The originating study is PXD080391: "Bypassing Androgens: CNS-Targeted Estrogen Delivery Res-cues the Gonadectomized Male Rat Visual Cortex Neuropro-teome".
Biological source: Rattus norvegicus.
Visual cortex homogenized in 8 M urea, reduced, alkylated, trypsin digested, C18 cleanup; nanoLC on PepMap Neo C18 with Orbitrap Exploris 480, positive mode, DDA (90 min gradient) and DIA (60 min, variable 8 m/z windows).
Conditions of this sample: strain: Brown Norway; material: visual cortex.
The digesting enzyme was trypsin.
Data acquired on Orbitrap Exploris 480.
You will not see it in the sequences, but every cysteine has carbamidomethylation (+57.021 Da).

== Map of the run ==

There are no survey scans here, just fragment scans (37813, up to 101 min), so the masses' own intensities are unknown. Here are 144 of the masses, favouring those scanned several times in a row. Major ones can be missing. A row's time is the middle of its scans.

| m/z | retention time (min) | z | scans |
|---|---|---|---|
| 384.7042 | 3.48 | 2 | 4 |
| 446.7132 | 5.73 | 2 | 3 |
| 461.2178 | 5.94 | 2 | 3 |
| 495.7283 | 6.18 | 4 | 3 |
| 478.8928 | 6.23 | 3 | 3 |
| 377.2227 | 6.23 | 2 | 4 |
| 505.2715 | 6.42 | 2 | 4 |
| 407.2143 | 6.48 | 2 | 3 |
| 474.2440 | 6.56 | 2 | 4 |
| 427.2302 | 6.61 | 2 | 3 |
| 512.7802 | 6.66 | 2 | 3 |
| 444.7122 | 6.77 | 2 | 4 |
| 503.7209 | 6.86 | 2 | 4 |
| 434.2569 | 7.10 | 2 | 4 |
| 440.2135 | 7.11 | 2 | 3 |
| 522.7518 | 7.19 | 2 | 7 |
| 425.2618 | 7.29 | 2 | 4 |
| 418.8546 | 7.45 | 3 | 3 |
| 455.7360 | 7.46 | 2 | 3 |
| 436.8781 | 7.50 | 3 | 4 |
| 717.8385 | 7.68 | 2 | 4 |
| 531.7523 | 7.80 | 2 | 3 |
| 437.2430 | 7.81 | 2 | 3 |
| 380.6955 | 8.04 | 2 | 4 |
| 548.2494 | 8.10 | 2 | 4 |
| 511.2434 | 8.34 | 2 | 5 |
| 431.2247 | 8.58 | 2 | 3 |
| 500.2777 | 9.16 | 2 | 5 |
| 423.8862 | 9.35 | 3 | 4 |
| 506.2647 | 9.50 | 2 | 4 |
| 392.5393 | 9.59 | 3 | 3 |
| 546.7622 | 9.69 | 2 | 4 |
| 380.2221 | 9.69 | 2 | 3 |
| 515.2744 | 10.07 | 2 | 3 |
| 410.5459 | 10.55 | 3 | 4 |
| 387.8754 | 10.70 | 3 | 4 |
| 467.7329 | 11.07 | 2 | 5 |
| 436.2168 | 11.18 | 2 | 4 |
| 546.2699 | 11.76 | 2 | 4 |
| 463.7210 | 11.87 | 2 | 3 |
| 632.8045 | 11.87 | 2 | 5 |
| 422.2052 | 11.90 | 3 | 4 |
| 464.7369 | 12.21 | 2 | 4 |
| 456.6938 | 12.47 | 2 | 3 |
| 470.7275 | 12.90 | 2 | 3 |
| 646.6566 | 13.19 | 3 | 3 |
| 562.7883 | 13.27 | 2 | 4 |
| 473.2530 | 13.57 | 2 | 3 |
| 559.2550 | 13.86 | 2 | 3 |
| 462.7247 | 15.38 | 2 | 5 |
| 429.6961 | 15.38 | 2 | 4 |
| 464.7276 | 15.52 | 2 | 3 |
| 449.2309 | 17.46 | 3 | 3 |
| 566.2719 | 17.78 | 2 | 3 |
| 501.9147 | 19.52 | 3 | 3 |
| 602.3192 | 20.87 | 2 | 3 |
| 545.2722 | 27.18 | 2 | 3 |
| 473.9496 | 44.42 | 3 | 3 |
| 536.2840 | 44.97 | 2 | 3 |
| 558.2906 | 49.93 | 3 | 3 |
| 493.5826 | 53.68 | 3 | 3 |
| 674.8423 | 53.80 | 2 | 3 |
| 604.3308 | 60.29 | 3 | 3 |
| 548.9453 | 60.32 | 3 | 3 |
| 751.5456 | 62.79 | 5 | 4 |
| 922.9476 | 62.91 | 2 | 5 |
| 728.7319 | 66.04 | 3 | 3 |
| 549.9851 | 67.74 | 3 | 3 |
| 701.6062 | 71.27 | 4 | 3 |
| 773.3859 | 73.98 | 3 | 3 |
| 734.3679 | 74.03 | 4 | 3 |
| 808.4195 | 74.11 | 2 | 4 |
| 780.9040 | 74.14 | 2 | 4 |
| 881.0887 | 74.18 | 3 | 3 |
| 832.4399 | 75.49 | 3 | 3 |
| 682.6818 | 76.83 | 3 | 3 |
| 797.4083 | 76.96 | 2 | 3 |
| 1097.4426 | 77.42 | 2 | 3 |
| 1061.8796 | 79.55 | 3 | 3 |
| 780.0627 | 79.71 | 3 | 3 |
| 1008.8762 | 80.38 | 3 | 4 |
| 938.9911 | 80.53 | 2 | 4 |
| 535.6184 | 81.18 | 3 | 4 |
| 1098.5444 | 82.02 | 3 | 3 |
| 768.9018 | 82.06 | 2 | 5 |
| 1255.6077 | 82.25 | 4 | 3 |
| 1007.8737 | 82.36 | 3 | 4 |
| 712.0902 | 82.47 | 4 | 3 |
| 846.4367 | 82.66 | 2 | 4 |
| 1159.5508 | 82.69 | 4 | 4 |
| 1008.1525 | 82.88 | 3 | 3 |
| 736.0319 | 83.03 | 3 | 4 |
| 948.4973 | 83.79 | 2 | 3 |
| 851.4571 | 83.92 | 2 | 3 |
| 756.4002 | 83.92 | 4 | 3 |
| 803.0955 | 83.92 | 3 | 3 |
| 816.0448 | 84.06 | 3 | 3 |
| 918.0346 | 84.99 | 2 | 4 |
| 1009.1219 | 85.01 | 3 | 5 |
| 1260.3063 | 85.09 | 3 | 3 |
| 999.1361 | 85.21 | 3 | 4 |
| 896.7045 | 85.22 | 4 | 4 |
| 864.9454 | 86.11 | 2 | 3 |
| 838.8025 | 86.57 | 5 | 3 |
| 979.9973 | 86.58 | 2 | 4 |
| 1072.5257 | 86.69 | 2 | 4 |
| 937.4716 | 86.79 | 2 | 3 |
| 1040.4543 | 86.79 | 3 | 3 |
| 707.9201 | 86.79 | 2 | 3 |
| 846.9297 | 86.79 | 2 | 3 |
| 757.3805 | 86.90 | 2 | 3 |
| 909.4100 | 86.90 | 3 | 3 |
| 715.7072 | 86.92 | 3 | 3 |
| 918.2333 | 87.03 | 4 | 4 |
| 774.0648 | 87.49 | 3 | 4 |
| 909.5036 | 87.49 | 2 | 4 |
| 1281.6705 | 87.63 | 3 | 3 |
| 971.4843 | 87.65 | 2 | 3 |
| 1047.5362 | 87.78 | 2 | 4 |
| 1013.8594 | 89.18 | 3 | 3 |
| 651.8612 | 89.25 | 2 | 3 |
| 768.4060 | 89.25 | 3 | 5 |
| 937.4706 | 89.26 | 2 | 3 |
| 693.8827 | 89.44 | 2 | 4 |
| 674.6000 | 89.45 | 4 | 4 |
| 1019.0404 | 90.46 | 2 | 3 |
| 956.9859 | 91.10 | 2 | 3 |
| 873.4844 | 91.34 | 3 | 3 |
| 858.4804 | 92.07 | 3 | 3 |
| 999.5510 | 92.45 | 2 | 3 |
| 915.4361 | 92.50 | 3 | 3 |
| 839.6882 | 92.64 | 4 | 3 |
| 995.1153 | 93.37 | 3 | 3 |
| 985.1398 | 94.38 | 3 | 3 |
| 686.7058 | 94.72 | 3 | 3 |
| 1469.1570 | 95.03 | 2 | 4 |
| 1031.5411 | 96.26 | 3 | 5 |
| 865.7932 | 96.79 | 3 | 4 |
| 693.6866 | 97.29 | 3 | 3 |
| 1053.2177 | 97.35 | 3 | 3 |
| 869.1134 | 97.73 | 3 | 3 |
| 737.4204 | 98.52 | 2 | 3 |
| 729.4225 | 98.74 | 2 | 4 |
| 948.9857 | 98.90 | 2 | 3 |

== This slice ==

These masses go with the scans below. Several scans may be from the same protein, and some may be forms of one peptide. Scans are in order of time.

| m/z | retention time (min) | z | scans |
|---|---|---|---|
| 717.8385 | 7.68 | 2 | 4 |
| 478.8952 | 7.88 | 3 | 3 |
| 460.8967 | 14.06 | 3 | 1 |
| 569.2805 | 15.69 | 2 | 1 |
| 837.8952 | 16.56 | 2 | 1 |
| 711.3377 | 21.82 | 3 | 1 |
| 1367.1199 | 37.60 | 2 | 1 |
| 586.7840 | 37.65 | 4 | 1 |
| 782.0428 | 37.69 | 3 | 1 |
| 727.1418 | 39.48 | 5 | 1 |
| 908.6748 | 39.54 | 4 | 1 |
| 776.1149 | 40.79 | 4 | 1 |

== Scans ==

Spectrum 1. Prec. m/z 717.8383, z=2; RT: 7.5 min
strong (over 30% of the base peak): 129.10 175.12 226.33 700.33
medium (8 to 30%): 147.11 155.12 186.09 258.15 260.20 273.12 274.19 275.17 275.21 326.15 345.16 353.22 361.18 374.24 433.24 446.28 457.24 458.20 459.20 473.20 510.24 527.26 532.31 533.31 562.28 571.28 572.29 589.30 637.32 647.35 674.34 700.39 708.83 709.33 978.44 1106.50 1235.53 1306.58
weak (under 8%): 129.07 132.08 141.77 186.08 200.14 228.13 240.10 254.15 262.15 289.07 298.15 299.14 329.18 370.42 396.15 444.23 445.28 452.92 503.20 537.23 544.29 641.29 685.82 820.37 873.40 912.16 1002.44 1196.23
Fragment matches:
129.10: y1-H2O
1235.53: y12
147.11: y1
1306.58: y13
258.15: y2-NH3
186.09: int(GAG)
275.17: y2
978.44: y9
1106.50: y11
709.33: parent-NH3++
433.24: y4
708.83: parent-H2O++
562.28: y5
457.24: b5
200.14: b2
329.18: b3
1002.44: b10
820.37: y7
873.40: b9
Proposed peptide: KAEGAGTEEEGTQK
Probability correct: 0.99
Protein: Brain acid soluble protein 1 (Basp1, Q05175)

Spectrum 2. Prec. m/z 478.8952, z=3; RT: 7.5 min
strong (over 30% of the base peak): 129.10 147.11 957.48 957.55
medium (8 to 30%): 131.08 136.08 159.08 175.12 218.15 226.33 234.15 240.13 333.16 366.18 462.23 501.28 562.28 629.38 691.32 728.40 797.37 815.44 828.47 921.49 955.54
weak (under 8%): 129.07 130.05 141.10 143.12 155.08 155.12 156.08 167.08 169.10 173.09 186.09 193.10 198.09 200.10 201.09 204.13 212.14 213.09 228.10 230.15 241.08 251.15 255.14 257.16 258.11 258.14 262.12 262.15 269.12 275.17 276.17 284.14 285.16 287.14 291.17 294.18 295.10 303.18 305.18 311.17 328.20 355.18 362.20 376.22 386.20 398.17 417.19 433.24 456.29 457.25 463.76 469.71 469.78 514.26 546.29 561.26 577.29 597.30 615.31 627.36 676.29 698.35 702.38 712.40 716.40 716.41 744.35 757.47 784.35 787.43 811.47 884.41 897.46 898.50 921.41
The same neutral mass as scan 1, at another charge and at about the same time. The peaks in common include scan 1's b5, y1, y2, y4 and y5.
Fragment matches:
129.10: y1-H2O
147.11: y1
691.32: y6
562.28: y5
433.24: y4
514.26: b6
597.30: b7-H2O
258.14: y2-NH3
615.31: b7
744.35: b8
257.16: y2-H2O
275.17: y2
311.17: b3-H2O
376.22: y3
457.25: b5
921.41: y8
386.20: b4
Proposed peptide: KAEGAGTEEEGTQK
Probability correct: 0.90
Protein: Brain acid soluble protein 1 (Basp1, Q05175)
Probable co-eluting peptide: KAQKPWAK (2+, m/z 478.79): y2 218.15, b3 328.20, b4 456.29, y4 501.28, y5 629.38, y7 828.47

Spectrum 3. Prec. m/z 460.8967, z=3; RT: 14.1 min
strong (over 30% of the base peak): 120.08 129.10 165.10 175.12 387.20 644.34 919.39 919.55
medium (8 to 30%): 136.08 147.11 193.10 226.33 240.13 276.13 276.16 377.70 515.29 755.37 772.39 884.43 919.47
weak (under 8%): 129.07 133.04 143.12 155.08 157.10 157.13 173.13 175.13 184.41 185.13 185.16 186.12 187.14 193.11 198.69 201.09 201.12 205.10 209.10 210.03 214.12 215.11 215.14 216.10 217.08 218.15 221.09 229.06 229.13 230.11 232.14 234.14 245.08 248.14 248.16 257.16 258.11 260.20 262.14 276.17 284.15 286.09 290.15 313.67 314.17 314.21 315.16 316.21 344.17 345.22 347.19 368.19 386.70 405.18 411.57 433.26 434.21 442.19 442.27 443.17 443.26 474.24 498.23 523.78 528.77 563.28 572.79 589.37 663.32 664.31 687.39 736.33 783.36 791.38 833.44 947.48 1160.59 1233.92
Fragment matches:
129.10: y1-H2O
193.10: a2
147.11: y1
136.08: imm(Y)
947.48: y8
443.26: y4-H2O
221.09: b2
523.78: y9++
833.44: y7
474.24: y8++
262.14: y2
434.21: b4
1160.59: y10
589.37: y5
Proposed peptide: GYNVNDEKAKDK
Probability correct: 0.90
Protein: Brain acid soluble protein 1 (Basp1, Q05175)
Probable co-eluting peptide: FQEKPDR (2+, m/z 460.24): y1 175.12, b2 276.13, y2 290.15, y3 387.20, b3 405.18, y4 515.29, y5 644.34, y6 772.39

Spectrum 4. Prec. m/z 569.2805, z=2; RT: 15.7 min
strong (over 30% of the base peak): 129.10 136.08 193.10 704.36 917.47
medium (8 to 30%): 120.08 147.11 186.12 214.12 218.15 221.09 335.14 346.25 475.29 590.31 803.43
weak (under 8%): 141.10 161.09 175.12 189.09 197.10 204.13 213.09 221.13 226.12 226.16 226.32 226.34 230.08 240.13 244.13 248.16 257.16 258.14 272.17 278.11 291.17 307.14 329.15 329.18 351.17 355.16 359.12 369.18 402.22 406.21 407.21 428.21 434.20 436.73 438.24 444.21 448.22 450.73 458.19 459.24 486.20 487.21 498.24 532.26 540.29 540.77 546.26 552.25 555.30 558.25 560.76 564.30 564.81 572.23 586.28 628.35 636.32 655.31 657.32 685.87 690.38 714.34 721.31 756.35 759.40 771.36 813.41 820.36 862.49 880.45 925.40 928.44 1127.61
Against scan 3, this peptide measures about 243.12 Da lighter. Recurring here: scan 3's b2, b4 and y1. Shifted by that mass, divided by the ion's charge: scan 3's y5 to 346.25 (y3 here), y7 to 590.31 (y5 here), y8 to 704.36 (y6 here), y9++ to 402.22 (y7++ here), y10 to 917.47 (y8 here).
Fragment matches:
193.10: a2
704.36: y6
136.08: imm(Y)
129.10: y1-H2O
917.47: y8
221.09: b2
803.43: y7
335.14: b3
186.12: int(NV-CO)
147.11: y1
590.31: y5
218.15: y2
475.29: y4
346.25: y3
214.12: int(NV)
240.13: int(EK-H2O)
359.12: int(NDE)
459.24: y8++
278.11: int(YN)
230.08: int(ND)
258.14: int(EK)
560.76: parent-NH3++
406.21: a4
487.21: int(NDEK)
434.20: b4
450.73: y8-NH3++
307.14: a3
458.19: int(VNDE)
402.22: y7++
329.18: int(EKA)
540.77: y9++
444.21: int(DEKA)
329.15: int(VND)
532.26: y9-NH3++
Proposed peptide: GYNVNDEKAK
Probability correct: 0.99
Protein: Brain acid soluble protein 1 (Basp1, Q05175)

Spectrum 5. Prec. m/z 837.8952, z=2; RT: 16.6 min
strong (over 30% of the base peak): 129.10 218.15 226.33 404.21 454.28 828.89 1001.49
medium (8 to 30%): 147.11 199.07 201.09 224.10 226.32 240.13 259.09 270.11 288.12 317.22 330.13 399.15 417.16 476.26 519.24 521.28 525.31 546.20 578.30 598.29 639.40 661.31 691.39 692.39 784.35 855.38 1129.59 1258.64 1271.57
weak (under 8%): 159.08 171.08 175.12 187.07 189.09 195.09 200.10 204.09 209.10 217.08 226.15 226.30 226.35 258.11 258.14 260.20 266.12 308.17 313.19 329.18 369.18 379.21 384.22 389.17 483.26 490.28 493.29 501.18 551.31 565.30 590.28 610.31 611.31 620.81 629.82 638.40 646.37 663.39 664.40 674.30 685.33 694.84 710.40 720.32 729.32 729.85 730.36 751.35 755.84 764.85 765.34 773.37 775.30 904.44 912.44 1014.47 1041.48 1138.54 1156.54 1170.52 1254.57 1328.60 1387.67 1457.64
Fragment matches:
1001.49: y10
129.10: y1-H2O
828.89: parent-H2O++
218.15: y2
404.21: y4
240.13: int(EK-H2O)
147.11: y1
201.09: int(AE)
399.15: b4-H2O
661.31: y7
417.16: b4
1129.59: y11
270.11: b3-H2O
288.12: b3
1271.57: b12
546.20: b5
330.13: int(AEE)
1258.64: y12
259.09: int(EE)
519.24: y5
598.29: int(PKDAAD)
199.07: b2-H2O
629.82: y12++
1457.64: b14
730.36: y14++ isotope
773.37: y15++
258.14: int(EK)
565.30: y11++
729.85: y14++
904.44: y9
1014.47: b9
217.08: b2
765.34: b15++ isotope
620.81: y12-H2O++
389.17: a4
159.08: int(SA)
685.33: y13-H2O++
187.07: int(DA)
483.26: int(PKDAA)
764.85: b15++
720.32: b14-H2O++
1138.54: b11-H2O
729.32: b14++
258.11: int(DAA)
590.28: y6
189.09: a2
1387.67: y13
1328.60: b13
226.15: int(KP)
755.84: b15-H2O++
674.30: b6
329.18: y3-H2O
Proposed peptide: ESAEEKPKDAADGEAK
Probability correct: 0.99
Protein: Brain acid soluble protein 1 (Basp1, Q05175)

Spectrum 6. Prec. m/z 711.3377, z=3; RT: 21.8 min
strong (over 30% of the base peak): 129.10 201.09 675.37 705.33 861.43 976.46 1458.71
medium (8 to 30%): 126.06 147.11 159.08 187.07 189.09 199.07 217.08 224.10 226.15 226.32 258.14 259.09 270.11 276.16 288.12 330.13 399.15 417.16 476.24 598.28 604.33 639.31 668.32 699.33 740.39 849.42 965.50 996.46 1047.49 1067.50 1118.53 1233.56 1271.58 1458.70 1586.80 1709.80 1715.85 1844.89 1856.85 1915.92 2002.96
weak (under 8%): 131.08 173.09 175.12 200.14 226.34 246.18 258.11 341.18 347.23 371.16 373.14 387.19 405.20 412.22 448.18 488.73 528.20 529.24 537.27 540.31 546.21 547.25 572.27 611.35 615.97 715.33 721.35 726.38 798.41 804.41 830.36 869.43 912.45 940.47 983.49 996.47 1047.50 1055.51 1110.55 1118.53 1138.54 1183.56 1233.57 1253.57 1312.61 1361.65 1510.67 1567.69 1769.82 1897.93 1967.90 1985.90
Relative to scan 5, this peptide measures about 457.22 Da heavier. The peaks in common include scan 5's b2, b3, b4, b5, b12 and y1. Moved by the same mass: scan 5's y2 to 675.37 (y6 here), y4 to 861.43 (y8 here), y5 to 976.46 (y9 here), y6 to 1047.49 (y10 here), y7 to 1118.53 (y11 here).
Fragment matches:
129.10: y1-H2O
861.43: y8
705.33: parent-H2O+++
1458.71: y14
976.46: y9
675.37: y6
201.09: int(AE)
147.11: y1
258.14: y2-H2O
199.07: b2-H2O
276.16: y2
189.09: a2
476.24: y4
1915.92: y18
270.11: b3-H2O
217.08: b2
1047.49: y10
1586.80: y15
399.15: b4-H2O
226.15: int(KP)
1715.85: y16
668.32: y19+++
604.33: y5
996.46: b9-H2O
1233.56: y12
1271.58: b12
159.08: int(SA)
639.31: y18+++
1844.89: y17
288.12: b3
259.09: int(EE)
417.16: b4
2002.96: y19
187.07: int(DA)
330.13: int(AEE)
1067.50: b10-H2O
849.42: y16-H2O++
1709.80: b17-H2O
1856.85: b18
200.14: int(AK)
1253.57: b12-H2O
1985.90: b19
131.08: int(SA-CO)
804.41: y7
1361.65: y13
1118.53: y11
387.19: y3-H2O
173.09: int(AE-CO)
528.20: b5-H2O
488.73: y9++
412.22: int(PKDA)
405.20: y3
258.11: int(DAA)
373.14: int(DAAD)
546.21: b5
341.18: int(PKD)
1138.54: b11-H2O
1897.93: y18-H2O
1510.67: b15-H2O
Proposed peptide: ESAEEKPKDAADGEAKAEEK
Probability correct: 0.99
Protein: Brain acid soluble protein 1 (Basp1, Q05175)

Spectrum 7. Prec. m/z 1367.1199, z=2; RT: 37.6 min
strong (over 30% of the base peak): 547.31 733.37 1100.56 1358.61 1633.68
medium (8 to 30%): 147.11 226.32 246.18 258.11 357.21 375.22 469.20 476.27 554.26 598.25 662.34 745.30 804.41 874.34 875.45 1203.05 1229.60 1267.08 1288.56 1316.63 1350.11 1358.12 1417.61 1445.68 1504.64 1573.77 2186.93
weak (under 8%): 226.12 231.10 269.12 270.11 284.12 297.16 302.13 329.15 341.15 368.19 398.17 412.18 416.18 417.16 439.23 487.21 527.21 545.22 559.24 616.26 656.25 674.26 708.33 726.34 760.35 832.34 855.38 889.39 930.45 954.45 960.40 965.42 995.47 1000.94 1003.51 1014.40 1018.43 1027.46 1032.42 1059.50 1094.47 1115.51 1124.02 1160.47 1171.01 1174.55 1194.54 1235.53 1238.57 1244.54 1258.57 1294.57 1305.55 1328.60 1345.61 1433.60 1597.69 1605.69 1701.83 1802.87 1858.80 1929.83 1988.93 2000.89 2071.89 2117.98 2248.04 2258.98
Fragment matches:
1100.56: y11
547.31: y5
1358.61: parent-NH3++
1633.68: b16
733.37: y7
804.41: y8
1358.12: parent-H2O++
662.34: y6
1316.63: y13
476.27: y4
246.18: y2
875.45: y9
1267.08: y25++
1445.68: y14
1573.77: y15
1417.61: b14
357.21: y3-H2O
554.26: int(PQAAAD)
375.22: y3
258.11: b3
1229.60: y12
745.30: b8
874.34: b9
1504.64: b15
598.25: b7-H2O
2186.93: b22
147.11: y1
469.20: b6-H2O
1203.05: y23++
1288.56: b13
1160.47: b12
1701.83: y16
616.26: b7
1988.93: y19
297.16: int(PQA)
329.15: b4
368.19: int(PQAA)
1929.83: b19
1014.40: b11-H2O
226.12: int(PQ)
1258.57: y25-NH3++
487.21: b6
1238.57: y24++
1032.42: b11
1858.80: b18
1059.50: y20++
1124.02: y21++
1802.87: y17
417.16: int(GTEE)
231.10: int(TE)
284.12: int(ATE-H2O)
439.23: int(PQAAA)
1174.55: y22++
1244.54: b25++
1605.69: a16
1235.53: b25-H2O++
1194.54: y23-NH3++
1003.51: y10
416.18: int(EGTQ)
930.45: y18++
302.13: int(ATE)
1115.51: y21-NH3++
965.42: b19++
2071.89: b21
1000.94: b20++
2117.98: y20
1171.01: b24-H2O++
Proposed peptide: AEGAGTEEEGTQKESEPQAAADATEVK
Probability correct: 0.99
Protein: Brain acid soluble protein 1 (Basp1, Q05175)

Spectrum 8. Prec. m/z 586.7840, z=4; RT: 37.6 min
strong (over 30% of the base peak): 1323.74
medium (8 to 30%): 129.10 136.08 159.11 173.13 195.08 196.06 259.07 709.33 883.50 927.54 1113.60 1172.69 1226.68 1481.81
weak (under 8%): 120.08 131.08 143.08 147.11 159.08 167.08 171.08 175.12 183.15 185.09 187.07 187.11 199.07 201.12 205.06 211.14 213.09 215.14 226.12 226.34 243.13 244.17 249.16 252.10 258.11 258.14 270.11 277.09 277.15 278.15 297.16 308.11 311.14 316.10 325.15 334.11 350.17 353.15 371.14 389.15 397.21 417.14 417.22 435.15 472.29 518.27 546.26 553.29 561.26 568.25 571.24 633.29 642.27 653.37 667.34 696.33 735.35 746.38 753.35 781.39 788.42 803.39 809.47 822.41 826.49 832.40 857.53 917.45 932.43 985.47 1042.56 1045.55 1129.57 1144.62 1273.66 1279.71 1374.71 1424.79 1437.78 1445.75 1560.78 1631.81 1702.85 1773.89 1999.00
Fragment matches:
129.10: y1-H2O
244.17: y2
147.11: y1
1631.81: y15
1560.78: y14
1374.71: y12
1144.62: y10
917.45: y8
1045.55: y9
1445.75: y13
199.07: b2-H2O
1702.85: y16
571.24: b5
1773.89: y17
642.27: b6
788.42: y7
1999.00: y19
1273.66: y11
Proposed peptide: ESEPQAAADATEVKESAEEKPK
Probability correct: 0.90
Protein: Brain acid soluble protein 1 (Basp1, Q05175)
Probable co-eluting peptide: EM[+15.9949]GTPLADTPTRPVTR (3+, m/z 586.63): y1 175.12, b2 277.09, b3 334.11, b4 435.15, y4 472.29, y7 826.49, y8 927.54, y9 1042.56, y10 1113.60, y11 1226.68, y12 1323.74, y13 1424.79, y14 1481.81

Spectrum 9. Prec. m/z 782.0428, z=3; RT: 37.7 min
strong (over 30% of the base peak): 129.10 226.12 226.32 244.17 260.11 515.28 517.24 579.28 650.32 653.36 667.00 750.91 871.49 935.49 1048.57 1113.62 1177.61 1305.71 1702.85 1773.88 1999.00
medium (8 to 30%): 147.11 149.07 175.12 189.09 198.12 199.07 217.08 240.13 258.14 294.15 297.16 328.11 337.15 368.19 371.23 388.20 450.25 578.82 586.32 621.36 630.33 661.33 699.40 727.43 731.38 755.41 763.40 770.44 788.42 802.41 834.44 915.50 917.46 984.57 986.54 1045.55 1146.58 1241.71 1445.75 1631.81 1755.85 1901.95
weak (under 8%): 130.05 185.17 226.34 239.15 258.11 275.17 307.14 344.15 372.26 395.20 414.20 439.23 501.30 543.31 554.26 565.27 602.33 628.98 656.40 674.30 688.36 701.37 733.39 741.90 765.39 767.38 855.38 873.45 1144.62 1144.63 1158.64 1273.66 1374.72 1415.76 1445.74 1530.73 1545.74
Same neutral mass as scan 8, at another charge and at about the same time. Shared peaks include scan 8's y10, y11, y12, y13, y15, y16, y17 and y19.
Fragment matches:
129.10: y1-H2O
1773.88: y17
244.17: y2
667.00: y19+++
1999.00: y19
1702.85: y16
1631.81: y15
199.07: b2-H2O
917.46: y8
147.11: y1
1045.55: y9
1445.75: y13
1901.95: y18
328.11: b3-H2O
788.42: y7
189.09: a2
217.08: b2
372.26: y3
501.30: y4
1144.62: y10
1273.66: y11
1374.72: y12
Proposed peptide: ESEPQAAADATEVKESAEEKPK
Probability correct: 0.99
Protein: Brain acid soluble protein 1 (Basp1, Q05175)
Probable co-eluting peptide: MQKEITALAPSTM[+15.9949]K (2+, m/z 782.91): b2 260.11, y2 294.15, b3 388.20, y3 395.20, b4 517.24, y5 579.28, b5 630.33, y6 650.32, b6 731.38, y7 763.40, y8 834.44, b8 915.50, y9 935.49, b9 986.54, y10 1048.57, y11 1177.61, y12 1305.71

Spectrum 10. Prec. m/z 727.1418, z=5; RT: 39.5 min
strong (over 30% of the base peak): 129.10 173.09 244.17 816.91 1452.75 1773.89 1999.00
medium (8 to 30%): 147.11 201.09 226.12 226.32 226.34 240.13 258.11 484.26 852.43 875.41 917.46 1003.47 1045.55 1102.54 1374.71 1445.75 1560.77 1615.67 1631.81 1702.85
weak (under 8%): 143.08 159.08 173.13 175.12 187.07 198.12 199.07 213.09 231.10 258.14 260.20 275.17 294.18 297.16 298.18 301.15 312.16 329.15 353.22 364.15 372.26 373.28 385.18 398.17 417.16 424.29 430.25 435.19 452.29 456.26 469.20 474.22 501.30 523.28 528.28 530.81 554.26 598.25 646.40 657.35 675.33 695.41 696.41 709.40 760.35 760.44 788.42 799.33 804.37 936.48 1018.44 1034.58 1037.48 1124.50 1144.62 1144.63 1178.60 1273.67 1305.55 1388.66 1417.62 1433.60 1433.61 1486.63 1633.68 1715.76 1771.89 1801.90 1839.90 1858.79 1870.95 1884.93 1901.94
Against scan 7, the neutral mass is about 898.45 Da heavier. The peaks in common include scan 7's b3, b4, b16, b18 and y1. Shifted by that mass: that scan's y2 to 1144.62 (y10 here), y3 to 1273.67 (y11 here), y4 to 1374.71 (y12 here), y5 to 1445.75 (y13 here), y6 to 1560.77 (y14 here).
Fragment matches:
129.10: y1-H2O
244.17: y2
1773.89: y17
1999.00: y19
173.09: a2
1631.81: y15
1702.85: y16
226.12: int(PQ)
201.09: b2
258.11: b3
1560.77: y14
147.11: y1
1374.71: y12
1445.75: y13
1615.67: b16-H2O
240.13: int(KE-H2O)
917.46: y8
1045.55: y9
329.15: b4
143.08: int(AA)
788.42: y7
258.14: int(KE)
297.16: int(PQA)
1901.94: y18
1884.93: y18-NH3
1858.79: b18
187.07: int(EG)
213.09: int(TE-H2O)
501.30: y4
301.15: a4
1273.67: y11
372.26: y3
159.08: int(GT)
1144.62: y10
198.12: int(PQ-CO)
417.16: int(GTEE)
554.26: int(PQAAAD)
1486.63: b15-H2O
231.10: int(TE)
469.20: b6-H2O
1633.68: b16
474.22: int(KESE)
523.28: y9++
598.25: b7-H2O
Proposed peptide: AEGAGTEEEGTQKESEPQAAADATEVKESAEEKPK
Probability correct: 0.99
Protein: Brain acid soluble protein 1 (Basp1, Q05175)

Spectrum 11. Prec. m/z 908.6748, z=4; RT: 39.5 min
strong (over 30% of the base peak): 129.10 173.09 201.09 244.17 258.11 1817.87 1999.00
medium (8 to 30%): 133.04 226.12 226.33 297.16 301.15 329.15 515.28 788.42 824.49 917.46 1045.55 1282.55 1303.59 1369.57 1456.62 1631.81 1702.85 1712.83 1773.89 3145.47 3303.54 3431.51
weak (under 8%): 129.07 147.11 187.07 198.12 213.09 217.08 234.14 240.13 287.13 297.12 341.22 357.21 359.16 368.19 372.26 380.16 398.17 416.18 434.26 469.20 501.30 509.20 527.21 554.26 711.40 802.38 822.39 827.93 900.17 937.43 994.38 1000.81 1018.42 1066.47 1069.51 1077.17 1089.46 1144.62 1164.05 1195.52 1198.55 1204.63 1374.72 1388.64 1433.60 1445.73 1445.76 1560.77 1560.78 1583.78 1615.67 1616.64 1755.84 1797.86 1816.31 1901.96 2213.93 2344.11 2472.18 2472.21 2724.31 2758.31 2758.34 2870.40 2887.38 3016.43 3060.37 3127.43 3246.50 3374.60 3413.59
The same neutral mass as scan 10, at another charge and at about the same time. The peaks in common include scan 10's y12, y13, y14, y15, y16, y17, y18 and y19.
Fragment matches:
1999.00: y19
244.17: y2
173.09: a2
258.11: b3
201.09: b2
129.10: y1-H2O
1773.89: y17
1631.81: y15
3303.54: y31
1045.55: y9
3145.47: y29
1702.85: y16
226.12: int(PQ)
917.46: y8
301.15: a4
297.16: int(PQA)
329.15: b4
788.42: y7
1445.76: y13
1901.96: y18
2758.34: y26
3016.43: y28
372.26: y3
2887.38: y27
1374.72: y12
3374.60: y32
501.30: y4
2344.11: y22
554.26: int(PQAAAD)
1560.78: y14
1615.67: b16-H2O
3413.59: y33-H2O
3246.50: y30
147.11: y1
368.19: int(PQAA)
469.20: b6-H2O
357.21: int(EVK)
1144.62: y10
217.08: int(ES)
359.16: int(AGTE)
198.12: int(PQ-CO)
3127.43: y29-H2O
287.13: int(GTQ)
129.07: int(GA)
187.07: int(EG)
1164.05: y22-NH3++
2472.21: y23
416.18: int(EGTQ)
Proposed peptide: AEGAGTEEEGTQKESEPQAAADATEVKESAEEKPK
Probability correct: 0.99
Protein: Brain acid soluble protein 1 (Basp1, Q05175)

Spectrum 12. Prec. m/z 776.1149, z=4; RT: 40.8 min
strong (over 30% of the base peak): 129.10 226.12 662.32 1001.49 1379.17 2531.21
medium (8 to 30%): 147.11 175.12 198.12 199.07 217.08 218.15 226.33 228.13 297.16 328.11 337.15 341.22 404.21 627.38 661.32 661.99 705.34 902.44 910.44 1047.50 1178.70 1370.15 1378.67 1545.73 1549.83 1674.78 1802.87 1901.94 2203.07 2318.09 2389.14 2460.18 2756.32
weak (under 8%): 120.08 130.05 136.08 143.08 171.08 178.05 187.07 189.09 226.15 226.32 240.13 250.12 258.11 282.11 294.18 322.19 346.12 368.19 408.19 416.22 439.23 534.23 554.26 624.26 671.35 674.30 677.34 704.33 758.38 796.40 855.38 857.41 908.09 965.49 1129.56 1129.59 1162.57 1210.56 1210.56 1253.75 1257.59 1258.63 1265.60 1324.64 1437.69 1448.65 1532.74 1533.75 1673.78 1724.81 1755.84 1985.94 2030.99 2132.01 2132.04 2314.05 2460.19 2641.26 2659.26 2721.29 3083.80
Relative to scan 8, the neutral mass is about 757.32 Da heavier. Shared peaks include that scan's y1. Shifted by that mass: that scan's y2 to 1001.49 (y10 here), y7 to 1545.73 (y15 here), y8 to 1674.78 (y16 here), y9 to 1802.87 (y17 here), y10 to 1901.94 (y18 here).
Fragment matches:
1379.17: y27++ isotope
129.10: y1-H2O
2531.21: y25
1001.49: y10
1378.67: y27++
199.07: b2-H2O
2756.32: y27
1545.73: y15
2460.18: y24
218.15: y2
2389.14: y23
297.16: int(PQA)
147.11: y1
404.21: y4
328.11: b3-H2O
1802.87: y17
661.32: y7
2203.07: y21
217.08: b2
1370.15: y27-NH3++
1901.94: y18
2318.09: y22
1674.78: y16
189.09: a2
1129.59: y11
258.11: int(AAD)
368.19: int(PQAA)
2132.04: y20
554.26: int(PQAAAD)
1258.63: y12
2030.99: y19
2641.26: y26-H2O
346.12: b3
439.23: int(PQAAA)
2659.26: y26
624.26: b6-H2O
1257.59: y25-NH3++
Proposed peptide: ESEPQAAADATEVKESAEEKPKDAADGEAK
Probability correct: 0.99
Protein: Brain acid soluble protein 1 (Basp1, Q05175)
Probable co-eluting peptide: INIYHNTASNTFR (2+, m/z 775.89): y1 175.12, b2 228.13, y2 322.19, b3 341.22, y7 796.40, y8 910.44, y9 1047.50, y10 1210.56, y12 1437.69

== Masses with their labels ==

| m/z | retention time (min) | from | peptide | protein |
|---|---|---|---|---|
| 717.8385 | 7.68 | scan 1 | KAEGAGTEEEGTQK | Basp1 |
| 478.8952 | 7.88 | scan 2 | KAEGAGTEEEGTQK | Basp1 |
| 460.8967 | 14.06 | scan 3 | GYNVNDEKAKDK | Basp1 |
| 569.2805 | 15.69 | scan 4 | GYNVNDEKAK | Basp1 |
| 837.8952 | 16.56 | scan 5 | ESAEEKPKDAADGEAK | Basp1 |
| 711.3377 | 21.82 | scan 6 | ESAEEKPKDAADGEAKAEEK | Basp1 |
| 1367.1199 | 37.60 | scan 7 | AEGAGTEEEGTQKESEPQAAADATEVK | Basp1 |
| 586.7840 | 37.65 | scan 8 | ESEPQAAADATEVKESAEEKPK | Basp1 |
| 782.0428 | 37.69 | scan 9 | ESEPQAAADATEVKESAEEKPK | Basp1 |
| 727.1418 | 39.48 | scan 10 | AEGAGTEEEGTQKESEPQAAADATEVKESAEEKPK | Basp1 |
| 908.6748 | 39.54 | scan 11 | AEGAGTEEEGTQKESEPQAAADATEVKESAEEKPK | Basp1 |
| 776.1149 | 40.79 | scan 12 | ESEPQAAADATEVKESAEEKPKDAADGEAK | Basp1 |

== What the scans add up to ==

- Scans 1, 2, 3, 4, 5, 6, 7, 8, 9, 10, 11 and 12: 9 peptides of Brain acid soluble protein 1 (Basp1, Q05175). These scans cover residues 11-22 and 25-72 of its 220 residues.